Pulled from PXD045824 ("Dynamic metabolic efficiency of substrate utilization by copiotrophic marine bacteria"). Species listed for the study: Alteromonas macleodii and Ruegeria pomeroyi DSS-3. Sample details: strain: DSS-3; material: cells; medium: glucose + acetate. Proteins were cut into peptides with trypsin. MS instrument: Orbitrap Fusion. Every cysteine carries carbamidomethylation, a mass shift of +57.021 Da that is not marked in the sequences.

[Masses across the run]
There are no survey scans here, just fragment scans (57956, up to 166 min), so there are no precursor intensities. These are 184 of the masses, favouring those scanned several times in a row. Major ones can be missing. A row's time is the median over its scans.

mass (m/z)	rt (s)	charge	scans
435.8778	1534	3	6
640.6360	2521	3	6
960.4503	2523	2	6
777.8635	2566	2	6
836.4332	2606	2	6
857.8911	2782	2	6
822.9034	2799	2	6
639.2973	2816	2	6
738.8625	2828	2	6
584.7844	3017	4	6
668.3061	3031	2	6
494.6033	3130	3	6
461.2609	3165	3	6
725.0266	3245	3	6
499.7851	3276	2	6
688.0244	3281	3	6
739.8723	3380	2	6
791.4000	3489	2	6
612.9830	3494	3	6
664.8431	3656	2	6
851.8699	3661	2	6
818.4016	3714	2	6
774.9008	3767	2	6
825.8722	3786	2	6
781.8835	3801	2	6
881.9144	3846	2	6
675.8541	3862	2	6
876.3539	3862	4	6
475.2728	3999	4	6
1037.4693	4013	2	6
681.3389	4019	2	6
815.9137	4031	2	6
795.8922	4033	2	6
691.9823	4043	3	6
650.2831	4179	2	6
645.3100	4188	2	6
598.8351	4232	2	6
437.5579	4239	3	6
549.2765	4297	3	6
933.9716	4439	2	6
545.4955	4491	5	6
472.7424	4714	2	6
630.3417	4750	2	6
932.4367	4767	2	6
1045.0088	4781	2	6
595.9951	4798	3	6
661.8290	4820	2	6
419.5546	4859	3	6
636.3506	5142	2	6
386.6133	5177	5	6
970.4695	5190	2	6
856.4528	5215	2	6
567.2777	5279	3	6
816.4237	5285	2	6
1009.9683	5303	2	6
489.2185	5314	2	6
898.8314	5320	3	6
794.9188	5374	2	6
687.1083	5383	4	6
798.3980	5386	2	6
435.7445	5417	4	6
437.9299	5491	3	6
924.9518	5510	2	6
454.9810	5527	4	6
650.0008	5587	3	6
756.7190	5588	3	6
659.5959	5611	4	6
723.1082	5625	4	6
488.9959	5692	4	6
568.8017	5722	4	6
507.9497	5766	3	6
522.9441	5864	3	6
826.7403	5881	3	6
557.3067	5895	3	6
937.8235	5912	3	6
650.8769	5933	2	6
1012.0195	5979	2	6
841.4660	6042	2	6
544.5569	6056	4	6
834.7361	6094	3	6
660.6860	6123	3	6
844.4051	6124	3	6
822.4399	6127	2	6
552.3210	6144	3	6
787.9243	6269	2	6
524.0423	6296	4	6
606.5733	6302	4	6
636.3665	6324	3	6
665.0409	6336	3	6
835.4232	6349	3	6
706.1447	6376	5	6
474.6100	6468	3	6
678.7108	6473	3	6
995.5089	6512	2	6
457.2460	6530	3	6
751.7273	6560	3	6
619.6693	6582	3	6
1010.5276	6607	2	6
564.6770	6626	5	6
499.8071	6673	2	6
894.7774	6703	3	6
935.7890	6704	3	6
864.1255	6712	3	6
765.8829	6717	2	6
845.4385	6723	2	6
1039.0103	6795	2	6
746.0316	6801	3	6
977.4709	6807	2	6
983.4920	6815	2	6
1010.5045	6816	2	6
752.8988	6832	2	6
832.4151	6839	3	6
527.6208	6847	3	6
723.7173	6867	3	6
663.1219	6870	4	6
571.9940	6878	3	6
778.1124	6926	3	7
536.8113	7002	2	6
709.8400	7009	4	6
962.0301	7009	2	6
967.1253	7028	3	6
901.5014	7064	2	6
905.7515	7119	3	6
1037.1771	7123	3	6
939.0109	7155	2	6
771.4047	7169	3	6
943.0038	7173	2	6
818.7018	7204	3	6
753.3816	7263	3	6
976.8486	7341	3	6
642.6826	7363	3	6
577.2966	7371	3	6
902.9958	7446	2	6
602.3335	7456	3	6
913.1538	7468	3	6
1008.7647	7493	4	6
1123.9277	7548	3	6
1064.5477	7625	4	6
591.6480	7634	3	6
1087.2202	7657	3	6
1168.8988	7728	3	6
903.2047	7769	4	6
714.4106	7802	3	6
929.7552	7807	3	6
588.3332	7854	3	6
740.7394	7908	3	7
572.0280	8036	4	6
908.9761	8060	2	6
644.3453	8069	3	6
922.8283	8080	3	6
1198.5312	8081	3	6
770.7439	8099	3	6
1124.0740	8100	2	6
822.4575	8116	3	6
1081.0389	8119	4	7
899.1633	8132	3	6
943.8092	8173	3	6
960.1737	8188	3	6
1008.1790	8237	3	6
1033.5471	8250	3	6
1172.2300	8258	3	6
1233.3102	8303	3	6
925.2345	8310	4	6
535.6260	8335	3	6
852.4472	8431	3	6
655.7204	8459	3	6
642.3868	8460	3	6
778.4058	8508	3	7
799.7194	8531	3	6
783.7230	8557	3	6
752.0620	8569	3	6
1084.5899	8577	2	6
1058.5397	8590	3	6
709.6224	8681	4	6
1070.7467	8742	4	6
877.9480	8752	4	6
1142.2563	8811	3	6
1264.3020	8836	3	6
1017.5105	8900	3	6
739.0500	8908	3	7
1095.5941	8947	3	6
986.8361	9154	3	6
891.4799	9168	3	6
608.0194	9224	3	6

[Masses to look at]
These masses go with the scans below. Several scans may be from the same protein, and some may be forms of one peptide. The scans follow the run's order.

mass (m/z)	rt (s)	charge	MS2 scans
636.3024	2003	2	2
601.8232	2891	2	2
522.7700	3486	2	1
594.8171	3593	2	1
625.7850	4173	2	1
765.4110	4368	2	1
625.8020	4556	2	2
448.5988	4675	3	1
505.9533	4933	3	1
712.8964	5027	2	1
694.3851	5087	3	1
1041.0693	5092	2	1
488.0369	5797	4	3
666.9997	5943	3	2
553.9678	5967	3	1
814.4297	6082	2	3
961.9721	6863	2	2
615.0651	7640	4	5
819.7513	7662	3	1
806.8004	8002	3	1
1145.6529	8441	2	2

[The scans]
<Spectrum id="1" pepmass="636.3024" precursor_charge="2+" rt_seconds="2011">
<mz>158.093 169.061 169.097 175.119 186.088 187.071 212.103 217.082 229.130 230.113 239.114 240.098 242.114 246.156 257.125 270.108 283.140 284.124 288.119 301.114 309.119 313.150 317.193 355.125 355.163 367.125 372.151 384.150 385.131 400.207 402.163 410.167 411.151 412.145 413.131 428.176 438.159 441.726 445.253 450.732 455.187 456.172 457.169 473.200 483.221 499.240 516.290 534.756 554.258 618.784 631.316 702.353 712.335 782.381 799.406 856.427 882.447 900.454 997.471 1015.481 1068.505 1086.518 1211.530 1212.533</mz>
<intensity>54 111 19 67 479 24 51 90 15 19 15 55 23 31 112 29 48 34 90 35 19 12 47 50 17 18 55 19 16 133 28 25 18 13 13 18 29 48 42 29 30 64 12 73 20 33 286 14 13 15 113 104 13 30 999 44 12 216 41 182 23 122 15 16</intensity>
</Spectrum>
Best candidate: ANADTPADAQAAR
Match confidence: 0.99
Competing matches: nothing close
Source protein: Pyruvate, phosphate dikinase (ppdK, Q5LTQ4)
What each peak is: 158.093 -> a2; 169.061 -> b2-NH3; 169.097 -> int(PA); 175.119 -> y1; 186.088 -> b2; 187.071 -> int(AD); 217.082 -> int(DT); 229.130 -> a3; 239.114 -> b3-H2O; 240.098 -> b3-NH3; 246.156 -> y2; 257.125 -> b3; 270.108 -> int(ADT-H2O); 284.124 -> int(PAD); 288.119 -> int(ADT); 301.114 -> int(NAD); 317.193 -> y3; 355.125 -> b4-NH3; 355.163 -> int(PADA); 372.151 -> b4; 400.207 -> y8++; 402.163 -> int(NADT); 441.726 -> y9-H2O++; 445.253 -> y4; 450.732 -> y9++; 455.187 -> b5-H2O; 456.172 -> b5-NH3; 473.200 -> b5; 483.221 -> int(PADAQ); 499.240 -> y10-H2O++; 516.290 -> y5; 534.756 -> y11-H2O++; 554.258 -> int(PADAQA); 631.316 -> y6; 702.353 -> y7; 782.381 -> y8-NH3; 799.406 -> y8; 882.447 -> y9-H2O; 900.454 -> y9; 997.471 -> y10-H2O; 1015.481 -> y10; 1068.505 -> y11-H2O; 1086.518 -> y11

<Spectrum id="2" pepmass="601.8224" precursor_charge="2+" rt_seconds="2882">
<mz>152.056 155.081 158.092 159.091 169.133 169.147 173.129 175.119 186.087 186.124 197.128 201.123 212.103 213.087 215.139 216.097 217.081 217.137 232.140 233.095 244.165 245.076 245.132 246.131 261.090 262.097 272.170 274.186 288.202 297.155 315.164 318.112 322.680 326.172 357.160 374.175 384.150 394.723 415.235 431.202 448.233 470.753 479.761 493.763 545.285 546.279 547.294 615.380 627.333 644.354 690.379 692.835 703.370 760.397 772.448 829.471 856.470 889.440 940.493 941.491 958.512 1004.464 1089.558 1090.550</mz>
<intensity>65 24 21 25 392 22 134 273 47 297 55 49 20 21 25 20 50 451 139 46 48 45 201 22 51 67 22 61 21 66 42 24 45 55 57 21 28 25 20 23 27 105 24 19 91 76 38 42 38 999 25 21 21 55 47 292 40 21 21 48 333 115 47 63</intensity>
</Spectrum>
Best candidate: IMEGKPVCIR
Match confidence: 0.99
Competing matches: nothing close
Source protein: Pyruvate, phosphate dikinase (ppdK, Q5LTQ4)
What each peak is: 158.092 -> y1-NH3; 169.133 -> int(PV-CO); 175.119 -> y1; 186.124 -> int(GK); 197.128 -> int(PV); 217.137 -> a2; 233.095 -> int(ME-CO); 245.132 -> b2; 261.090 -> int(ME); 288.202 -> y2; 297.155 -> int(EGK-H2O); 315.164 -> int(EGK); 318.112 -> int(MEG); 322.680 -> y5++; 357.160 -> int(PVC); 374.175 -> b3; 415.235 -> y7++; 448.233 -> y3; 470.753 -> y8-H2O++; 479.761 -> y8++; 545.285 -> y9++; 627.333 -> y5-NH3; 644.354 -> y5; 772.448 -> y6; 829.471 -> y7; 940.493 -> y8-H2O; 941.491 -> y8-NH3; 958.512 -> y8; 1089.558 -> y9

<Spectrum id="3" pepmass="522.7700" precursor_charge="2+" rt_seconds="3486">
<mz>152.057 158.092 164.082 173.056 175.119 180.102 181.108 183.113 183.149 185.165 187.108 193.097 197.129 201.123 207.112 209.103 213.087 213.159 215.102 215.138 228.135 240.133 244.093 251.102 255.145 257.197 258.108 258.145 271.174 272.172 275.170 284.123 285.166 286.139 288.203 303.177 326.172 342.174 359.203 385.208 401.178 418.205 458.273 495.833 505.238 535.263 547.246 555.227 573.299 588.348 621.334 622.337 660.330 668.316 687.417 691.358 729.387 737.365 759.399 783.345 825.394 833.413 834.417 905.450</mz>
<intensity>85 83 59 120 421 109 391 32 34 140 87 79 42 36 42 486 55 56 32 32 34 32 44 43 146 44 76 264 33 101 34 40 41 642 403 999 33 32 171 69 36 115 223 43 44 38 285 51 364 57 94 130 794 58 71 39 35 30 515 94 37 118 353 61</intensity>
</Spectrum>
Best candidate: DGLVIEDQR
Match confidence: 0.99
Competing matches: nothing close
Source protein: Phenylacetate-CoA ligase, putative (SPO3289, Q5LNC3)
What each peak is: 158.092 -> y1-NH3; 173.056 -> b2; 175.119 -> y1; 185.165 -> int(LV-CO); 213.159 -> int(LV); 244.093 -> int(DQ); 258.145 -> a3; 285.166 -> y2-H2O; 286.139 -> b3; 303.177 -> y2; 385.208 -> b4; 401.178 -> y3-NH3; 418.205 -> y3; 547.246 -> y4; 660.330 -> y5; 759.399 -> y6
Likely co-fragmented peptide: KKPLDEKTAADYGVDVSPR, charge 4, m/z 523.03; its peaks: 257.197 -> b2; 272.172 -> y2; 359.203 -> y3; 458.273 -> y4; 573.299 -> y5; 729.387 -> y7

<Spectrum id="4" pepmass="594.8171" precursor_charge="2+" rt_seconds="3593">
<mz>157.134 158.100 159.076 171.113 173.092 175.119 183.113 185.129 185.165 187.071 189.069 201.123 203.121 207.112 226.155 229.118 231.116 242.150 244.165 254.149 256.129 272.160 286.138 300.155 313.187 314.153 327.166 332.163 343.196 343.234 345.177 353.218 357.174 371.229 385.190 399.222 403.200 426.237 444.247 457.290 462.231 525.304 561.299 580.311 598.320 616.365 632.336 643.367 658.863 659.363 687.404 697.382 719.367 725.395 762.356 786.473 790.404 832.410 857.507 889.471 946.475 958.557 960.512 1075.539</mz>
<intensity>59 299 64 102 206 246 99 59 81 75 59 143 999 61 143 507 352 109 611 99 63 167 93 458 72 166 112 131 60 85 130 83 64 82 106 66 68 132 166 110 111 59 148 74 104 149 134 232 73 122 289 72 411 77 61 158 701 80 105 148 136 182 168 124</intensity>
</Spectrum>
Best candidate: IDAVASAVASER
Match confidence: 0.99
Competing matches: nothing close
Source protein: Pyruvate, phosphate dikinase (ppdK, Q5LTQ4)
What each peak is: 175.119 -> y1; 201.123 -> a2; 229.118 -> b2; 242.150 -> int(AVA); 272.160 -> a3; 286.138 -> int(DAV); 300.155 -> b3; 357.174 -> int(DAVA); 371.229 -> a4; 399.222 -> b4; 462.231 -> y4; 561.299 -> y5; 632.336 -> y6; 719.367 -> y7; 790.404 -> y8; 889.471 -> y9; 960.512 -> y10; 1075.539 -> y11
Likely co-fragmented peptide: MVTAVATTAVPK, charge 2, m/z 594.84; its peaks: 231.116 -> b2; 244.165 -> y2; 332.163 -> b3; 343.234 -> y3; 403.200 -> b4; 616.365 -> y6; 687.404 -> y7; 786.473 -> y8; 857.507 -> y9; 958.557 -> y10

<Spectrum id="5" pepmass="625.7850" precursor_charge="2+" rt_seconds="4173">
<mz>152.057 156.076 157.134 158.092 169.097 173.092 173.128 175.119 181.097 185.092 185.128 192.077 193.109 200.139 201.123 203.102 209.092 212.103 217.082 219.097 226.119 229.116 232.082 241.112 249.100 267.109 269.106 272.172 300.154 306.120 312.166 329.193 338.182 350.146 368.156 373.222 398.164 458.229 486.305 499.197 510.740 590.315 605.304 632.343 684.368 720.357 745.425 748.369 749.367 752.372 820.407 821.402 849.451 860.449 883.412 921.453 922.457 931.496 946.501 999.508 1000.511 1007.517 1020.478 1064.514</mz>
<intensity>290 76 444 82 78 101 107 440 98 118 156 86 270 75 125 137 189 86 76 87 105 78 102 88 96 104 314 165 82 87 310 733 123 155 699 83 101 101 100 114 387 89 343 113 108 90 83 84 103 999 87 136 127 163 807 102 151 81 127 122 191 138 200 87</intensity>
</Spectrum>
Best candidate: TEHMFFEPGR
Match confidence: 0.99
Competing matches: nothing close
Source protein: Pyruvate, phosphate dikinase (ppdK, Q5LTQ4)
What each peak is: 158.092 -> y1-NH3; 175.119 -> y1; 203.102 -> a2; 241.112 -> int(HM-CO); 249.100 -> int(EH-H2O); 267.109 -> int(EH); 269.106 -> int(HM); 312.166 -> y3-NH3; 329.193 -> y3; 350.146 -> b3-H2O; 368.156 -> b3; 499.197 -> b4; 510.740 -> y8++; 605.304 -> y5; 752.372 -> y6; 883.412 -> y7; 1020.478 -> y8

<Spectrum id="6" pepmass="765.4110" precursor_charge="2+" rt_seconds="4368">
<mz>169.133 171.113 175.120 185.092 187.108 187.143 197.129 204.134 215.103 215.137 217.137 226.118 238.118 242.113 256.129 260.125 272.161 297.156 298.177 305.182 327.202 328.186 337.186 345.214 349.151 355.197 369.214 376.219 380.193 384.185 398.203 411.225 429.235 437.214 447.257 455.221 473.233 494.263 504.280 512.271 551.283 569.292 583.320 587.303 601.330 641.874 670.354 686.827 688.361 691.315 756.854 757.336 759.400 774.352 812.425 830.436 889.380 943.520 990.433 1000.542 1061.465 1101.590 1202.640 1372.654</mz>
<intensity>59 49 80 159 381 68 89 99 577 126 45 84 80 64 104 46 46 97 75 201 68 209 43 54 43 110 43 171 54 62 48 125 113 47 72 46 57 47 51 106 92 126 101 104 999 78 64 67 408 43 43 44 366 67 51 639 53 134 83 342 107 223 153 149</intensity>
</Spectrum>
Best candidate: DVLTTGIAASPGAATGK
Match confidence: 0.99
Competing matches: nothing close
Source protein: Pyruvate, phosphate dikinase (ppdK, Q5LTQ4)
What each peak is: 171.113 -> int(GI); 185.092 -> int(SP); 187.108 -> a2; 187.143 -> int(LT-CO); 197.129 -> int(LT-H2O); 204.134 -> y2; 215.103 -> b2; 215.137 -> int(LT); 226.118 -> int(PGA); 238.118 -> int(ASP-H2O); 242.113 -> int(SPG); 256.129 -> int(ASP); 260.125 -> int(TTG); 272.161 -> int(TGI); 297.156 -> int(PGAA); 305.182 -> y3; 328.186 -> b3; 376.219 -> y4; 398.203 -> int(PGAAT); 411.225 -> b4-H2O; 429.235 -> b4; 447.257 -> y5; 504.280 -> y6; 512.271 -> b5-H2O; 569.292 -> b6-H2O; 583.320 -> y7-H2O; 587.303 -> b6; 601.330 -> y7; 670.354 -> y8-H2O; 688.361 -> y8; 759.400 -> y9; 812.425 -> y10-H2O; 830.436 -> y10; 943.520 -> y11; 1000.542 -> y12; 1101.590 -> y13; 1202.640 -> y14

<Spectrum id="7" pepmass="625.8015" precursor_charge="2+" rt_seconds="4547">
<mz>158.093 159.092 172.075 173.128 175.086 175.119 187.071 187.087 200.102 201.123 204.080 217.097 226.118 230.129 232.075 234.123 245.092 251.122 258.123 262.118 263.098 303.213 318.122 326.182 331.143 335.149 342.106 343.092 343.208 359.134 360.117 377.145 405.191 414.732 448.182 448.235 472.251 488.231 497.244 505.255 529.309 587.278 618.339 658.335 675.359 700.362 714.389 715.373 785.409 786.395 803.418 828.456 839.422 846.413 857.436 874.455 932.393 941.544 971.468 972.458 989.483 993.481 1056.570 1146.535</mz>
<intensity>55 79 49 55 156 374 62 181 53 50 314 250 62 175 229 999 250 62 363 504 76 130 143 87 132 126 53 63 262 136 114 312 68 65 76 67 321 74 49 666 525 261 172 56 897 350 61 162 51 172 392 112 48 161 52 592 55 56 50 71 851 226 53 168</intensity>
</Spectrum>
Best candidate: NFDAQGIGLCR
Match confidence: 0.99
Competing matches: nothing close
Source protein: Pyruvate, phosphate dikinase (ppdK, Q5LTQ4)
What each peak is: 158.093 -> y1-NH3; 175.119 -> y1; 187.071 -> int(DA); 200.102 -> int(AQ); 234.123 -> a2; 245.092 -> b2-NH3; 262.118 -> b2; 318.122 -> y2-NH3; 335.149 -> y2; 359.134 -> b3-H2O; 360.117 -> b3-NH3; 377.145 -> b3; 448.182 -> b4; 448.235 -> y3; 488.231 -> y4-NH3; 505.255 -> y4; 618.339 -> y5; 658.335 -> y6-NH3; 675.359 -> y6; 786.395 -> y7-NH3; 803.418 -> y7; 857.436 -> y8-NH3; 874.455 -> y8; 971.468 -> y9-H2O; 972.458 -> y9-NH3; 989.483 -> y9
Likely co-fragmented peptide: CAVDKGWDLKIDEPAR, charge 3, m/z 624.98; its peaks: 232.075 -> b2; 331.143 -> b3; 343.208 -> y3; 472.251 -> y4; 587.278 -> y5; 700.362 -> y6; 828.456 -> y7; 932.393 -> b8; 941.544 -> y8; 1056.570 -> y9

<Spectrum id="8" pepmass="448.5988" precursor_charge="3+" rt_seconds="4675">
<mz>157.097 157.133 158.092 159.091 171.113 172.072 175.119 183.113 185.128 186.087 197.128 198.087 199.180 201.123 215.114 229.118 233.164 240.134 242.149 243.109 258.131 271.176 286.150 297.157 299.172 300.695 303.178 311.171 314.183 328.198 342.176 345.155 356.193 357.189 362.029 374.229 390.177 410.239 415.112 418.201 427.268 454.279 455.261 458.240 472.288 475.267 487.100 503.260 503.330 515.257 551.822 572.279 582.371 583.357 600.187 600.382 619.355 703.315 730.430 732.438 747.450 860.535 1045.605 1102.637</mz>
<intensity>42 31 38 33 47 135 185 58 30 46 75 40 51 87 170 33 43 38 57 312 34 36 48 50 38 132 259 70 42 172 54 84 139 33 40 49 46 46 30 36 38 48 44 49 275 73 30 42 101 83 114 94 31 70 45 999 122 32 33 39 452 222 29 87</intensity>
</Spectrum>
Best candidate: AAVGGGALFPSLRK
Match confidence: 0.99
Competing matches: nothing close
Source protein: Phenylacetate-CoA ligase, putative (SPO3289, Q5LNC3)
What each peak is: 157.097 -> int(VG); 157.133 -> int(AL-CO); 171.113 -> int(AV); 172.072 -> int(GGG); 183.113 -> int(SL-H2O); 185.128 -> int(AL); 186.087 -> int(GGA); 201.123 -> int(SL); 242.149 -> b3; 243.109 -> int(GGGA); 271.176 -> a4; 299.172 -> b4; 300.695 -> y5++; 328.198 -> a5; 356.193 -> b5; 374.229 -> y6++; 454.279 -> int(PSLR); 503.330 -> y4; 551.822 -> y11++; 582.371 -> y5-H2O; 583.357 -> y5-NH3; 600.382 -> y5; 730.430 -> y6-NH3; 747.450 -> y6; 860.535 -> y7; 1045.605 -> y10; 1102.637 -> y11

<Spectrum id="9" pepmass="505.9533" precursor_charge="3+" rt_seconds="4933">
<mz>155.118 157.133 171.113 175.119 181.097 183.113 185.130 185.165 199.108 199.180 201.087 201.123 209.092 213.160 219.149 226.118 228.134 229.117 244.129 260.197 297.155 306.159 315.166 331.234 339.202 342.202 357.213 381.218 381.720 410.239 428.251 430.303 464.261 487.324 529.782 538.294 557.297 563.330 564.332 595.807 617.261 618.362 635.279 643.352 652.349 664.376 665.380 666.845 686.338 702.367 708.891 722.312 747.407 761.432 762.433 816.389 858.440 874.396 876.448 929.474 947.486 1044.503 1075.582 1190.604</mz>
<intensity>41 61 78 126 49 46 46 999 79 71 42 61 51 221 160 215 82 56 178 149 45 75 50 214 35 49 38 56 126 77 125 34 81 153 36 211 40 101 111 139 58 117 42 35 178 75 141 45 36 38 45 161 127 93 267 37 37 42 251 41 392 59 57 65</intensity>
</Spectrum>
Best candidate: VILDKAEEMGVALK
Match confidence: 0.99
Competing matches: nothing close
Source protein: Phenylacetate-CoA ligase, putative (SPO3289, Q5LNC3)
What each peak is: 157.133 -> int(AL-CO); 171.113 -> int(VA); 185.130 -> int(AL); 185.165 -> a2; 201.087 -> int(AE); 201.123 -> int(LD-CO); 213.160 -> b2; 228.134 -> int(GVA); 229.117 -> int(LD); 244.129 -> int(DK); 260.197 -> y2; 315.166 -> int(DKA); 331.234 -> y3; 342.202 -> int(ILD); 357.213 -> int(LDK); 428.251 -> int(LDKA); 430.303 -> y4; 487.324 -> y5; 529.782 -> y10-NH3++; 538.294 -> y10++; 595.807 -> y11++; 618.362 -> y6; 652.349 -> y12++; 708.891 -> y13++; 747.407 -> y7; 858.440 -> y8-H2O; 876.448 -> y8; 929.474 -> y9-H2O; 947.486 -> y9; 1075.582 -> y10; 1190.604 -> y11

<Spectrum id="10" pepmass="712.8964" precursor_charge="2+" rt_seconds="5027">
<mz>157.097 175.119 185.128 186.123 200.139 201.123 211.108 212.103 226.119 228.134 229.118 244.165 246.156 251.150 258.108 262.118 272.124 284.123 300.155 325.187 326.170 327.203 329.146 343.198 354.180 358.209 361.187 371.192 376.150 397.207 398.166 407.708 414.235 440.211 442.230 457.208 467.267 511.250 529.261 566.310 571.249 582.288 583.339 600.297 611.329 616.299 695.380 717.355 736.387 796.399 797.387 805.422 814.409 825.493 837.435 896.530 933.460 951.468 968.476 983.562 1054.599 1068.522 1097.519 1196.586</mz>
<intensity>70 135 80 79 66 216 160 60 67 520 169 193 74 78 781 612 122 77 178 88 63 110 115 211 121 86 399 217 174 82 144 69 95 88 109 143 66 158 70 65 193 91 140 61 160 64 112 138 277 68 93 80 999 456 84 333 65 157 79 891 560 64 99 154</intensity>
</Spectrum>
Best candidate: AADLASALPQQIAR
Match confidence: 0.99
Competing matches: nothing close
Source protein: Phenylacetate-CoA ligase, putative (SPO3289, Q5LNC3)
What each peak is: 175.119 -> y1; 246.156 -> y2; 258.108 -> b3; 300.155 -> int(ADL); 343.198 -> a4; 354.180 -> int(PQQ); 371.192 -> b4; 414.235 -> a5; 442.230 -> b5; 511.250 -> b6-H2O; 529.261 -> b6; 582.288 -> b7-H2O; 600.297 -> b7; 825.493 -> y7; 896.530 -> y8; 983.562 -> y9; 1054.599 -> y10
Likely co-fragmented peptide: FNVLHPPFDNPK, charge 2, m/z 712.87; its peaks: 244.165 -> y2; 262.118 -> b2; 358.209 -> y3; 361.187 -> b3; 611.329 -> b5; 717.355 -> y6; 814.409 -> y7; 951.468 -> y8

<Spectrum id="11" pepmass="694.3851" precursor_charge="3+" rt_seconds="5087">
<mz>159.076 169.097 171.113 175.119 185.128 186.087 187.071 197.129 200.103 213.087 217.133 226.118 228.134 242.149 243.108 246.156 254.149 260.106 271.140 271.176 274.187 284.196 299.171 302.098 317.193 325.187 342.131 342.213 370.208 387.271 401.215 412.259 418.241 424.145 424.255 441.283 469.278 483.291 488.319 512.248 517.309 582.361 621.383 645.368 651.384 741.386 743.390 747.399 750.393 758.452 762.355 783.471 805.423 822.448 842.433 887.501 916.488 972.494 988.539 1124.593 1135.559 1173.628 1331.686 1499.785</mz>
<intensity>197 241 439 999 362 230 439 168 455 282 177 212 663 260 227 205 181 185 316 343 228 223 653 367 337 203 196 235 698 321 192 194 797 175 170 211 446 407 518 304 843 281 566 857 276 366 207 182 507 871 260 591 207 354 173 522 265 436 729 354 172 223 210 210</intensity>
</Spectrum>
Best candidate: AVGAAVLPAGTGQTELQVTAAR
Match confidence: 0.99
Competing matches: nothing close
Source protein: Phenylacetate-CoA ligase, putative (SPO3289, Q5LNC3)
What each peak is: 159.076 -> int(GT); 169.097 -> int(PA); 171.113 -> b2; 175.119 -> y1; 186.087 -> int(GQ); 200.103 -> int(GAA); 226.118 -> int(PAG); 228.134 -> b3; 242.149 -> int(LQ); 246.156 -> y2; 271.176 -> a4; 284.196 -> int(AVL); 299.171 -> b4; 317.193 -> y3; 342.213 -> a5; 370.208 -> b5; 401.215 -> y4-NH3; 418.241 -> y4; 441.283 -> a6; 469.278 -> b6; 512.248 -> int(PAGTGQ); 517.309 -> y5; 582.361 -> b7; 645.368 -> y6; 741.386 -> y15-H2O++; 750.393 -> y15++; 758.452 -> y7; 887.501 -> y8; 988.539 -> y9; 1173.628 -> y11; 1331.686 -> y13; 1499.785 -> y15

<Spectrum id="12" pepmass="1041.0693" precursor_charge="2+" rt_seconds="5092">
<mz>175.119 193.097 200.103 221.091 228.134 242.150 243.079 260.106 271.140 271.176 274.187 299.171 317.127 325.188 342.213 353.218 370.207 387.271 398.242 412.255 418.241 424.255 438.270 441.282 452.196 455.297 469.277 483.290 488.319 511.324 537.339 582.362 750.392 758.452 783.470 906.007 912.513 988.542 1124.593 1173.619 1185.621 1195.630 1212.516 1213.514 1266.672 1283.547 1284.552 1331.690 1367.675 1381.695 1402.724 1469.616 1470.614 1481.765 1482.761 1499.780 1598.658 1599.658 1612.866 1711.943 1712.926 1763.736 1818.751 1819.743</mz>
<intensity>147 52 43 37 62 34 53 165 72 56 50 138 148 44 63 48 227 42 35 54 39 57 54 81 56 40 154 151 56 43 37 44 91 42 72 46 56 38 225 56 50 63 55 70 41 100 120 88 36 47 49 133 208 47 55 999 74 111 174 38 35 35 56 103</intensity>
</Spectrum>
The same neutral mass as scan 11, in a different charge state and at about the same time. Recurring here: that scan's y1, y4, y7, y9, y11, y13, y15 and y15++.
Best candidate: AVGAAVLPAGTGQTELQVTAAR
Match confidence: 0.99
Competing matches: nothing close
Source protein: Phenylacetate-CoA ligase, putative (SPO3289, Q5LNC3)
What each peak is: 175.119 -> y1; 200.103 -> int(GAA); 228.134 -> b3; 242.150 -> int(LQ); 271.176 -> a4; 299.171 -> b4; 342.213 -> a5; 370.207 -> b5; 418.241 -> y4; 441.282 -> a6; 469.277 -> b6; 582.362 -> b7; 750.392 -> y15++; 758.452 -> y7; 988.542 -> y9; 1173.619 -> y11; 1331.690 -> y13; 1402.724 -> y14; 1481.765 -> y15-H2O; 1482.761 -> y15-NH3; 1499.780 -> y15; 1612.866 -> y16; 1711.943 -> y17
Likely co-fragmented peptide: VVTDTGQDAAPDEPGELLVR, charge 2, m/z 1041.52; its peaks: 274.187 -> y2; 387.271 -> y3; 783.470 -> y7; 912.513 -> y8; 1124.593 -> y10; 1195.630 -> y11; 1266.672 -> y12; 1381.695 -> y13

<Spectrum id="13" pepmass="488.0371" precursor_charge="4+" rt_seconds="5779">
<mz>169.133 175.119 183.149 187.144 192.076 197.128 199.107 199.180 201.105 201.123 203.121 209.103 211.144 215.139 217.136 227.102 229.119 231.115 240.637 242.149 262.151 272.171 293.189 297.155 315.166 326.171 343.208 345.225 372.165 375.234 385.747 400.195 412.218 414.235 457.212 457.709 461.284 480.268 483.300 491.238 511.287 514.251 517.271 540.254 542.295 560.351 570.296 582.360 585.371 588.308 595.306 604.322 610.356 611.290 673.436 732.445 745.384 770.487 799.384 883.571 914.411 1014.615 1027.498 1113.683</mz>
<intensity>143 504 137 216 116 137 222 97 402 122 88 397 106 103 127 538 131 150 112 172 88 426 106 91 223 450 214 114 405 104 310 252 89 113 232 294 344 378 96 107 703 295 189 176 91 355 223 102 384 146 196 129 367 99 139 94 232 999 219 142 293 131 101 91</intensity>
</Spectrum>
Best candidate: KGEPVVPEVMIPLVSAKR
Match confidence: 0.99
Competing matches: nothing close
Source protein: Pyruvate, phosphate dikinase (ppdK, Q5LTQ4)
What each peak is: 175.119 -> y1; 297.155 -> b3-H2O; 315.166 -> b3; 326.171 -> int(EPV); 385.747 -> y7++; 412.218 -> b4; 457.212 -> int(PEVM); 461.284 -> y4; 511.287 -> b5; 560.351 -> y5; 570.296 -> int(PEVMI); 582.360 -> a6; 610.356 -> b6; 673.436 -> y6; 770.487 -> y7; 883.571 -> y8; 1014.615 -> y9; 1113.683 -> y10
Likely co-fragmented peptide: AHYPAATTLLDGFDHAPR, charge 4, m/z 489.00; its peaks: 209.103 -> b2; 272.171 -> y2; 343.208 -> y3; 372.165 -> b3; 480.268 -> y4; 540.254 -> b5; 611.290 -> b6; 799.384 -> y7; 914.411 -> y8; 1027.498 -> y9

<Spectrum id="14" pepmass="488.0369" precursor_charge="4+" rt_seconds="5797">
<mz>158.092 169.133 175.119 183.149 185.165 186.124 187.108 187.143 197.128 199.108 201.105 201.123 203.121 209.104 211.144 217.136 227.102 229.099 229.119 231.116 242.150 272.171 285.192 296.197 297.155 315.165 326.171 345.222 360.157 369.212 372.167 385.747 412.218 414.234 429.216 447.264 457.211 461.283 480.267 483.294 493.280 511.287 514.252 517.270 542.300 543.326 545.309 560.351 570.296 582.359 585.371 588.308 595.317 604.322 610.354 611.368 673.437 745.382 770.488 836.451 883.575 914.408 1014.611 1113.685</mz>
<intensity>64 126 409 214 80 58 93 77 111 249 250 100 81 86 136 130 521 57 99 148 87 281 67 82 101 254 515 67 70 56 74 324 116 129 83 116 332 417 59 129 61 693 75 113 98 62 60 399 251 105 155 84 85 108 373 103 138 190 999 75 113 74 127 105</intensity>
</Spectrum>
The same precursor as scan 13 and at about the same time. Shared peaks include that scan's y4, y5, y6, y7, y7++, y8, y9 and y10.
Best candidate: KGEPVVPEVMIPLVSAKR
Match confidence: 0.99
Competing matches: nothing close
Source protein: Pyruvate, phosphate dikinase (ppdK, Q5LTQ4)
What each peak is: 158.092 -> y1-NH3; 169.133 -> int(PV-CO); 175.119 -> y1; 183.149 -> int(IP-CO); 186.124 -> b2; 187.108 -> int(VS); 197.128 -> int(PV); 199.108 -> int(EP-CO); 201.123 -> int(EV-CO); 203.121 -> int(VM-CO); 211.144 -> int(IP); 227.102 -> int(EP); 229.119 -> int(EV); 231.116 -> int(VM); 296.197 -> int(PVV); 297.155 -> b3-H2O; 315.165 -> b3; 326.171 -> int(EPV); 360.157 -> int(EVM); 385.747 -> y7++; 412.218 -> b4; 447.264 -> y12+++; 457.211 -> int(PEVM); 461.283 -> y4; 483.294 -> a5; 493.280 -> b5-H2O; 511.287 -> b5; 543.326 -> y5-NH3; 560.351 -> y5; 570.296 -> int(PEVMI); 582.359 -> a6; 610.354 -> b6; 673.437 -> y6; 770.488 -> y7; 836.451 -> b8; 883.575 -> y8; 1014.611 -> y9; 1113.685 -> y10

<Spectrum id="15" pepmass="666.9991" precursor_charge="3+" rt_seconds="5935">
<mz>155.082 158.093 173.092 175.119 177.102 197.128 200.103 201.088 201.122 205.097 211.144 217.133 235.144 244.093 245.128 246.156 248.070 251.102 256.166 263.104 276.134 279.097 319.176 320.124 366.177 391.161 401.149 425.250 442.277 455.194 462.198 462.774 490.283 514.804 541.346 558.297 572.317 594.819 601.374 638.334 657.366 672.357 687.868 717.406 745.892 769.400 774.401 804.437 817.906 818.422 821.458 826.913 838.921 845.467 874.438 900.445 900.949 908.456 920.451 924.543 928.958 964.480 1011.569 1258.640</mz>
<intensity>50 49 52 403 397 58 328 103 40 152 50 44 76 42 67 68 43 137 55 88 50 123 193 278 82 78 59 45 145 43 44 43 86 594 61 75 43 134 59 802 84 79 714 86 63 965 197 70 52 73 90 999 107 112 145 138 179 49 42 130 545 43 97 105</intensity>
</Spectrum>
Best candidate: AAGFDYVSCSPFRVPVAR
Match confidence: 0.99
Competing matches: nothing close
Source protein: Pyruvate, phosphate dikinase (ppdK, Q5LTQ4)
What each peak is: 158.093 -> y1-NH3; 175.119 -> y1; 177.102 -> int(GF-CO); 197.128 -> int(VP); 200.103 -> b3; 205.097 -> int(GF); 217.133 -> int(PF-CO); 245.128 -> int(PF); 246.156 -> y2; 248.070 -> int(SC); 251.102 -> int(DY-CO); 263.104 -> int(FD); 276.134 -> int(AGF); 279.097 -> int(DY); 320.124 -> int(GFD); 391.161 -> int(AGFD); 425.250 -> y4-NH3; 442.277 -> y4; 462.198 -> b5; 462.774 -> y8-NH3++; 514.804 -> y9++; 541.346 -> y5; 594.819 -> y10++; 638.334 -> y11++; 687.868 -> y12++; 769.400 -> y13++; 817.906 -> y14-H2O++; 826.913 -> y14++; 900.445 -> y15++; 900.949 -> y15++ iso1; 920.451 -> y16-NH3++; 924.543 -> y8-NH3; 928.958 -> y16++; 964.480 -> y17++; 1011.569 -> y9-NH3; 1258.640 -> y11-NH3

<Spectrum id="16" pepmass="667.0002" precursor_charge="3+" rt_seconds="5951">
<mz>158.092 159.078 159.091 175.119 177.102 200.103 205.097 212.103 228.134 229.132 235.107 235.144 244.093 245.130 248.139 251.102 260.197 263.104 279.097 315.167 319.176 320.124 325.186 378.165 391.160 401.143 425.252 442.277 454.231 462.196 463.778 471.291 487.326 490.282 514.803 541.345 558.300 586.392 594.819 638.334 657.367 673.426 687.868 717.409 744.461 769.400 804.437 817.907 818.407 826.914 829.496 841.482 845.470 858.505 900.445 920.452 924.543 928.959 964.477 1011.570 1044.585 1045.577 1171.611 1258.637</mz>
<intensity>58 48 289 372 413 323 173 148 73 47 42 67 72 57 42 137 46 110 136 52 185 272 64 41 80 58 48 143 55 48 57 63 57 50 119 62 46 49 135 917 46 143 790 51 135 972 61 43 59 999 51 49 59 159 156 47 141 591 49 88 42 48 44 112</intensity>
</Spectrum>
The same precursor as scan 15 and at about the same time. The peaks in common include that scan's y10++, y11++, y12++, y13++, y14++, y15++, y16++ and y17++.
Best candidate: AAGFDYVSCSPFRVPVAR
Match confidence: 0.99
Competing matches: nothing close
Source protein: Pyruvate, phosphate dikinase (ppdK, Q5LTQ4)
What each peak is: 158.092 -> y1-NH3; 175.119 -> y1; 177.102 -> int(GF-CO); 200.103 -> b3; 205.097 -> int(GF); 229.132 -> y2-NH3; 235.107 -> int(FD-CO); 245.130 -> int(PF); 251.102 -> int(DY-CO); 263.104 -> int(FD); 279.097 -> int(DY); 320.124 -> int(GFD); 378.165 -> int(DYV); 391.160 -> int(AGFD); 425.252 -> y4-NH3; 442.277 -> y4; 462.196 -> b5; 471.291 -> y8++; 514.803 -> y9++; 541.345 -> y5; 594.819 -> y10++; 638.334 -> y11++; 687.868 -> y12++; 769.400 -> y13++; 817.907 -> y14-H2O++; 818.407 -> y14-NH3++; 826.914 -> y14++; 900.445 -> y15++; 920.452 -> y16-NH3++; 924.543 -> y8-NH3; 928.959 -> y16++; 964.477 -> y17++; 1011.570 -> y9-NH3; 1171.611 -> y10-NH3; 1258.637 -> y11-NH3
Likely co-fragmented peptide: GTPNLENETWNASVQVIK, charge 3, m/z 667.34; its peaks: 159.078 -> b2; 260.197 -> y2; 487.326 -> y4; 586.392 -> y5; 673.426 -> y6; 744.461 -> y7; 858.505 -> y8; 1044.585 -> y9

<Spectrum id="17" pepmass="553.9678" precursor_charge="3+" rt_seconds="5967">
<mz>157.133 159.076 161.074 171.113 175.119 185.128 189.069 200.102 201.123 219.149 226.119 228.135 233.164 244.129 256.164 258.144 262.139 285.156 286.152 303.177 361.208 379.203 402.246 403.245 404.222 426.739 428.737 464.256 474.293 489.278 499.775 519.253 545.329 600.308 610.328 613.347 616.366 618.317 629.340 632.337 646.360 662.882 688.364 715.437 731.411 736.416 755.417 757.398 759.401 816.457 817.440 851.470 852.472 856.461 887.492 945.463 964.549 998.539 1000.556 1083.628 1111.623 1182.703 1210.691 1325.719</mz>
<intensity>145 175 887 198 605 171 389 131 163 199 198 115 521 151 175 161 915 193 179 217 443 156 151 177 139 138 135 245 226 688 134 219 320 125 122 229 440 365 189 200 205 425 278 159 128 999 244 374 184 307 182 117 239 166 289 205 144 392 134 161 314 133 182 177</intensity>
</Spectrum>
Best candidate: GMFVRPEQVAALVDK
Match confidence: 0.99
Competing matches: nothing close
Source protein: Phenylacetate-CoA ligase, putative (SPO3289, Q5LNC3)
What each peak is: 161.074 -> a2; 189.069 -> b2; 244.129 -> y2-H2O; 256.164 -> int(AAL); 262.139 -> y2; 361.208 -> y3; 403.245 -> int(FVR); 474.293 -> y4; 545.329 -> y5; 613.347 -> y11++; 616.366 -> y6; 662.882 -> y12++; 688.364 -> b6; 715.437 -> y7; 736.416 -> y13++; 757.398 -> b14++; 945.463 -> b8

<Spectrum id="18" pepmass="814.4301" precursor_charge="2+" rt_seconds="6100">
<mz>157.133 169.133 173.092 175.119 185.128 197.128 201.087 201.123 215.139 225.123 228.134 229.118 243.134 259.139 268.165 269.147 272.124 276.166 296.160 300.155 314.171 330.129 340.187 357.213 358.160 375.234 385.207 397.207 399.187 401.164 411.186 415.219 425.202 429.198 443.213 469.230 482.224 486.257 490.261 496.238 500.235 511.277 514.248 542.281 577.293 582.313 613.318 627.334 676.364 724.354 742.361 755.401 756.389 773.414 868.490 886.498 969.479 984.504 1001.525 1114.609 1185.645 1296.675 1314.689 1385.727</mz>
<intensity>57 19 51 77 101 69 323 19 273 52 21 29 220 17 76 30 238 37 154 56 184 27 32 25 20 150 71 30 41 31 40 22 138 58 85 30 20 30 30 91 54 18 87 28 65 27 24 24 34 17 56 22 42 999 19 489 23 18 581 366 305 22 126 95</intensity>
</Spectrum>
Best candidate: ELAEALDLPVSDVTR
Match confidence: 0.99
Competing matches: nothing close
Source protein: Pyruvate, phosphate dikinase (ppdK, Q5LTQ4)
What each peak is: 157.133 -> int(LA-CO); 169.133 -> int(PV-CO); 173.092 -> int(AE-CO); 175.119 -> y1; 185.128 -> int(LA); 197.128 -> int(PV); 201.087 -> int(AE); 201.123 -> int(VT); 215.139 -> a2; 225.123 -> b2-H2O; 229.118 -> int(LD); 243.134 -> b2; 259.139 -> y2-NH3; 272.124 -> int(AEA); 276.166 -> y2; 296.160 -> b3-H2O; 300.155 -> int(ALD); 314.171 -> b3; 375.234 -> y3; 385.207 -> int(LAEA); 399.187 -> int(PVSD); 415.219 -> a4; 425.202 -> b4-H2O; 429.198 -> int(EALD); 443.213 -> b4; 486.257 -> a5; 490.261 -> y4; 496.238 -> b5-H2O; 514.248 -> b5; 577.293 -> y5; 627.334 -> b6; 676.364 -> y6; 724.354 -> b7-H2O; 742.361 -> b7; 755.401 -> y7-H2O; 756.389 -> y7-NH3; 773.414 -> y7; 868.490 -> y8-H2O; 886.498 -> y8; 984.504 -> y9-NH3; 1001.525 -> y9; 1114.609 -> y10; 1185.645 -> y11; 1296.675 -> y12-H2O; 1314.689 -> y12; 1385.727 -> y13

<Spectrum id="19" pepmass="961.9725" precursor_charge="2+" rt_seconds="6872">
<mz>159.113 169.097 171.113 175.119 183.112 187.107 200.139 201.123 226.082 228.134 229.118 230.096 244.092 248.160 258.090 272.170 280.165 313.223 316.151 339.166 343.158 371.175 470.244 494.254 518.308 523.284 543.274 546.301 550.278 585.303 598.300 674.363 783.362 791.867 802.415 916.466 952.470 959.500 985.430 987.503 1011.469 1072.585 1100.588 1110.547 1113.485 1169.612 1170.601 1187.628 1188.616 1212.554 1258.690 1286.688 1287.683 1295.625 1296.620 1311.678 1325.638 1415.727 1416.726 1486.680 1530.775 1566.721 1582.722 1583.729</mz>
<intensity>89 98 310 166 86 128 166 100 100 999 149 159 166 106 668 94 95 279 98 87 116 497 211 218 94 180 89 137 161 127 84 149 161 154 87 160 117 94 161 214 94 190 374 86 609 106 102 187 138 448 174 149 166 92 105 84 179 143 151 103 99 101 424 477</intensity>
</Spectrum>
Best candidate: GLGLPCIVGASDMEFQTK
Match confidence: 0.99
Competing matches: nothing close
Source protein: Pyruvate, phosphate dikinase (ppdK, Q5LTQ4)
What each peak is: 171.113 -> b2; 200.139 -> a3; 228.134 -> b3; 248.160 -> y2; 371.175 -> int(LPC); 470.244 -> int(PCIV); 523.284 -> y4; 598.300 -> b6; 783.362 -> y6; 791.867 -> y14++; 985.430 -> y8; 1113.485 -> y10; 1212.554 -> y11; 1325.638 -> y12; 1582.722 -> y14; 1583.729 -> y14 iso1

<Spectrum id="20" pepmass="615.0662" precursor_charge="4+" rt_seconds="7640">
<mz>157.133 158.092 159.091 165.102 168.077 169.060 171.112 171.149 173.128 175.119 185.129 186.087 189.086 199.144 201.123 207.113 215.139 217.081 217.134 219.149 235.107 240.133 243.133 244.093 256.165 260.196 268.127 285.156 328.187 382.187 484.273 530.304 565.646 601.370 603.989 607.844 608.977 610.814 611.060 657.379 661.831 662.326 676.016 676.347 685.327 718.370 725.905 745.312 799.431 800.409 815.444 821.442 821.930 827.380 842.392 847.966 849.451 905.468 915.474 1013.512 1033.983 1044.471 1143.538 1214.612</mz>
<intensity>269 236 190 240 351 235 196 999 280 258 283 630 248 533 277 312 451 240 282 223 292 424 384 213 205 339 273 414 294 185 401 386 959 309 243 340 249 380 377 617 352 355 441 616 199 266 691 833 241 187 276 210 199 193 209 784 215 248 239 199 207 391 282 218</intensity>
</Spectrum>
Best candidate: QGVFSEDPFHVLDRDGVGELLK
Match confidence: 0.90
Competing matches: nothing close
Source protein: Pyruvate, phosphate dikinase (ppdK, Q5LTQ4)
What each peak is: 158.092 -> a2; 168.077 -> b2-H2O; 169.060 -> b2-NH3; 186.087 -> b2; 189.086 -> int(SE-CO); 207.113 -> int(FS-CO); 215.139 -> int(EL-CO); 217.081 -> int(SE); 235.107 -> int(FS); 243.133 -> int(EL); 260.196 -> y2; 268.127 -> b3-NH3; 285.156 -> b3; 328.187 -> int(VLD); 382.187 -> int(PFH); 484.273 -> y13+++; 565.646 -> y15+++; 603.989 -> y16+++; 607.844 -> y11++; 610.814 -> prec-NH3++++; 611.060 -> prec-NH3++++ iso1; 657.379 -> y12++; 676.016 -> y18+++; 676.347 -> y18+++ iso1; 725.905 -> y13++; 745.312 -> b7-H2O; 799.431 -> y14++; 847.966 -> y15++; 905.468 -> y16++; 1013.512 -> y18++; 1033.983 -> b19-H2O++

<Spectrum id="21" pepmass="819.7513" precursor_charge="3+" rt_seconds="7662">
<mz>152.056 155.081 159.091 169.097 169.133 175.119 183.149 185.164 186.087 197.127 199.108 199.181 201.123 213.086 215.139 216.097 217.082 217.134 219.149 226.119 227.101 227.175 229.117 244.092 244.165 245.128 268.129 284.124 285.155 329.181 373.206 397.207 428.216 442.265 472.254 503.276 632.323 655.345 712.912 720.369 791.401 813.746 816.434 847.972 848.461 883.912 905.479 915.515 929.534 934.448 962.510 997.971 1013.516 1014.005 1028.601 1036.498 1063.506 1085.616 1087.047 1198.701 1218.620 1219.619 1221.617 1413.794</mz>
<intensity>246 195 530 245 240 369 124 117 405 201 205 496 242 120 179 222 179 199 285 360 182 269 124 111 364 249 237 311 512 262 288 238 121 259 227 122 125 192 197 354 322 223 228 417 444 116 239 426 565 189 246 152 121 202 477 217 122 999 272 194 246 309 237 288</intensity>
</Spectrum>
Same neutral mass as scan 20, at another charge and at about the same time. The peaks in common include that scan's b2, b3, y15++, y16++ and y18++.
Best candidate: QGVFSEDPFHVLDRDGVGELLK
Match confidence: 0.60
Competing matches: none of these [0.40]
Source protein: Pyruvate, phosphate dikinase (ppdK, Q5LTQ4), if the peptide is right
What each peak is: 186.087 -> b2; 268.129 -> b3-NH3; 285.155 -> b3; 813.746 -> prec-H2O+++; 847.972 -> y15++; 905.479 -> y16++; 1013.516 -> y18++; 1087.047 -> y19++

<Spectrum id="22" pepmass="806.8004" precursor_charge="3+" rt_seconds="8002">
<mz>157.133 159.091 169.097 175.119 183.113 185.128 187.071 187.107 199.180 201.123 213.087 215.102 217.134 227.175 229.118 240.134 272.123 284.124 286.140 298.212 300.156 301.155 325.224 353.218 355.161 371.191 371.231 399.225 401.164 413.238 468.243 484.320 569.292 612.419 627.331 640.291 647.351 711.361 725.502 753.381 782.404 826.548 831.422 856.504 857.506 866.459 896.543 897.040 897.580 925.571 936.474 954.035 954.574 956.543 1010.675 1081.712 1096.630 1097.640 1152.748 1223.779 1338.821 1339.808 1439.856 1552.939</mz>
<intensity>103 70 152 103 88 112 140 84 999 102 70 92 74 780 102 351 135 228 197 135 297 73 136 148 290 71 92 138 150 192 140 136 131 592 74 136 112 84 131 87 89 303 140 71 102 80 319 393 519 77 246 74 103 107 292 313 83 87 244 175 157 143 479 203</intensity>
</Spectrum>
Best candidate: LLADVDPAAITDAAALATLPVLRK
Match confidence: 0.99
Competing matches: nothing close
Source protein: Phenylacetate-CoA ligase, putative (SPO3289, Q5LNC3)
What each peak is: 157.133 -> int(LA-CO); 169.097 -> int(PA); 185.128 -> int(LA); 187.071 -> int(AD); 187.107 -> int(DV-CO); 199.180 -> a2; 213.087 -> int(DP); 215.102 -> int(DV); 227.175 -> b2; 240.134 -> int(PAA); 284.124 -> int(DPA); 286.140 -> int(ADV); 298.212 -> b3; 300.156 -> int(LAD); 353.218 -> int(PAAI); 355.161 -> int(DPAA); 399.225 -> int(LADV); 401.164 -> int(ADVD); 413.238 -> b4; 569.292 -> int(PAAITD); 612.419 -> y5; 627.331 -> b6; 725.502 -> y6; 826.548 -> y7; 866.459 -> b9; 896.543 -> y18++; 897.040 -> y18++ iso1; 897.580 -> y8; 1010.675 -> y9; 1081.712 -> y10; 1096.630 -> y22++; 1152.748 -> y11; 1223.779 -> y12; 1338.821 -> y13; 1439.856 -> y14; 1552.939 -> y15

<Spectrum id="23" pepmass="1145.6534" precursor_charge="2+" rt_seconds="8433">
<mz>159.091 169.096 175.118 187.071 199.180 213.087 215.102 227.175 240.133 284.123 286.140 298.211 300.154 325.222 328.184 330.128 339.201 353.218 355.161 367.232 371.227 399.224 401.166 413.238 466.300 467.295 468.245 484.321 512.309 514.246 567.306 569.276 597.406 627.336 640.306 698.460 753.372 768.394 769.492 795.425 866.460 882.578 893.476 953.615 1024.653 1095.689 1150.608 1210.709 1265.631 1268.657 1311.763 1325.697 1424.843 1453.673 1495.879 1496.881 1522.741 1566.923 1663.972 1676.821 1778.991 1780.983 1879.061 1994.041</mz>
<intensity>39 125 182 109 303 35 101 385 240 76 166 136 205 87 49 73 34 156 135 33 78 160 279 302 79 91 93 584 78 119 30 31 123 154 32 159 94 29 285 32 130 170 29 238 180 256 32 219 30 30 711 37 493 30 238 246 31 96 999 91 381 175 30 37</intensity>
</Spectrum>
Against scan 22, this peptide measures about 128.09 Da lighter. The peaks in common include scan 22's b2, b3, b4, b6 and b9. Moved by the same mass: that scan's y5 to 484.321 (y4 here), y6 to 597.406 (y5 here), y7 to 698.460 (y6 here), y8 to 769.492 (y7 here), y9 to 882.578 (y8 here).
Best candidate: LLADVDPAAITDAAALATLPVLR
Match confidence: 0.99
Competing matches: nothing close
Source protein: Phenylacetate-CoA ligase, putative (SPO3289, Q5LNC3)
What each peak is: 169.096 -> int(PA); 175.118 -> y1; 187.071 -> int(AD); 199.180 -> a2; 213.087 -> int(DP); 215.102 -> int(DV); 227.175 -> b2; 240.133 -> int(PAA); 284.123 -> int(DPA); 286.140 -> int(ADV); 298.211 -> b3; 300.154 -> int(LAD); 330.128 -> int(DVD); 353.218 -> int(PAAI); 355.161 -> int(DPAA); 399.224 -> int(LADV); 401.166 -> int(ADVD); 413.238 -> b4; 467.295 -> y4-NH3; 484.321 -> y4; 512.309 -> b5; 597.406 -> y5; 627.336 -> b6; 698.460 -> y6; 769.492 -> y7; 795.425 -> b8; 866.460 -> b9; 882.578 -> y8; 953.615 -> y9; 1024.653 -> y10; 1095.689 -> y11; 1210.709 -> y12; 1311.763 -> y13; 1424.843 -> y14; 1495.879 -> y15; 1496.881 -> y15 iso1; 1566.923 -> y16; 1663.972 -> y17; 1778.991 -> y18

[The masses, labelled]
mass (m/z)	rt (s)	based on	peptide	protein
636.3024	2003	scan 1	ANADTPADAQAAR	ppdK
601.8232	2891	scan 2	IMEGKPVCIR	ppdK
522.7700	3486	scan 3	DGLVIEDQR	Phenylacetate-CoA ligase, putative (Q5LNC3)
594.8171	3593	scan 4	IDAVASAVASER	ppdK
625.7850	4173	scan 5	TEHMFFEPGR	ppdK
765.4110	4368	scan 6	DVLTTGIAASPGAATGK	ppdK
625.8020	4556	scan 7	NFDAQGIGLCR	ppdK
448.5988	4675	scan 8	AAVGGGALFPSLRK	Phenylacetate-CoA ligase, putative (Q5LNC3)
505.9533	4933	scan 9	VILDKAEEMGVALK	Phenylacetate-CoA ligase, putative (Q5LNC3)
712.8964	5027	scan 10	AADLASALPQQIAR	Phenylacetate-CoA ligase, putative (Q5LNC3)
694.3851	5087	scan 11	AVGAAVLPAGTGQTELQVTAAR	Phenylacetate-CoA ligase, putative (Q5LNC3)
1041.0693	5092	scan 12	AVGAAVLPAGTGQTELQVTAAR	Phenylacetate-CoA ligase, putative (Q5LNC3)
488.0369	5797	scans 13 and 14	KGEPVVPEVMIPLVSAKR	ppdK
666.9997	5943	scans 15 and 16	AAGFDYVSCSPFRVPVAR	ppdK
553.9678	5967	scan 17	GMFVRPEQVAALVDK	Phenylacetate-CoA ligase, putative (Q5LNC3)
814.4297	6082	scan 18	ELAEALDLPVSDVTR	ppdK
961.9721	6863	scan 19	GLGLPCIVGASDMEFQTK	ppdK
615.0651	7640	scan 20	QGVFSEDPFHVLDRDGVGELLK	ppdK
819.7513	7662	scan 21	QGVFSEDPFHVLDRDGVGELLK (uncertain)	ppdK, if the peptide is right
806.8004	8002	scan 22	LLADVDPAAITDAAALATLPVLRK	Phenylacetate-CoA ligase, putative (Q5LNC3)
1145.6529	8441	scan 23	LLADVDPAAITDAAALATLPVLR	Phenylacetate-CoA ligase, putative (Q5LNC3)

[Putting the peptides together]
- Scans 1, 2, 4, 5, 6, 7, 13, 14, 15, 16, 18, 19 and 20: 11 peptides of Pyruvate, phosphate dikinase (ppdK, Q5LTQ4). These scans cover residues 359-375, 431-448, 508-541, 578-587, 606-620, 664-681, 690-701, 761-782 and 815-832 of its 849 residues. Scan 21 may belong here too.
- Scans 3, 8, 9, 10, 11, 12, 17, 22 and 23: 8 peptides of Phenylacetate-CoA ligase, putative (SPO3289, Q5LNC3). These scans cover residues 16-29, 39-62, 145-166, 182-195, 199-212, 321-335 and 394-402 of its 405 residues.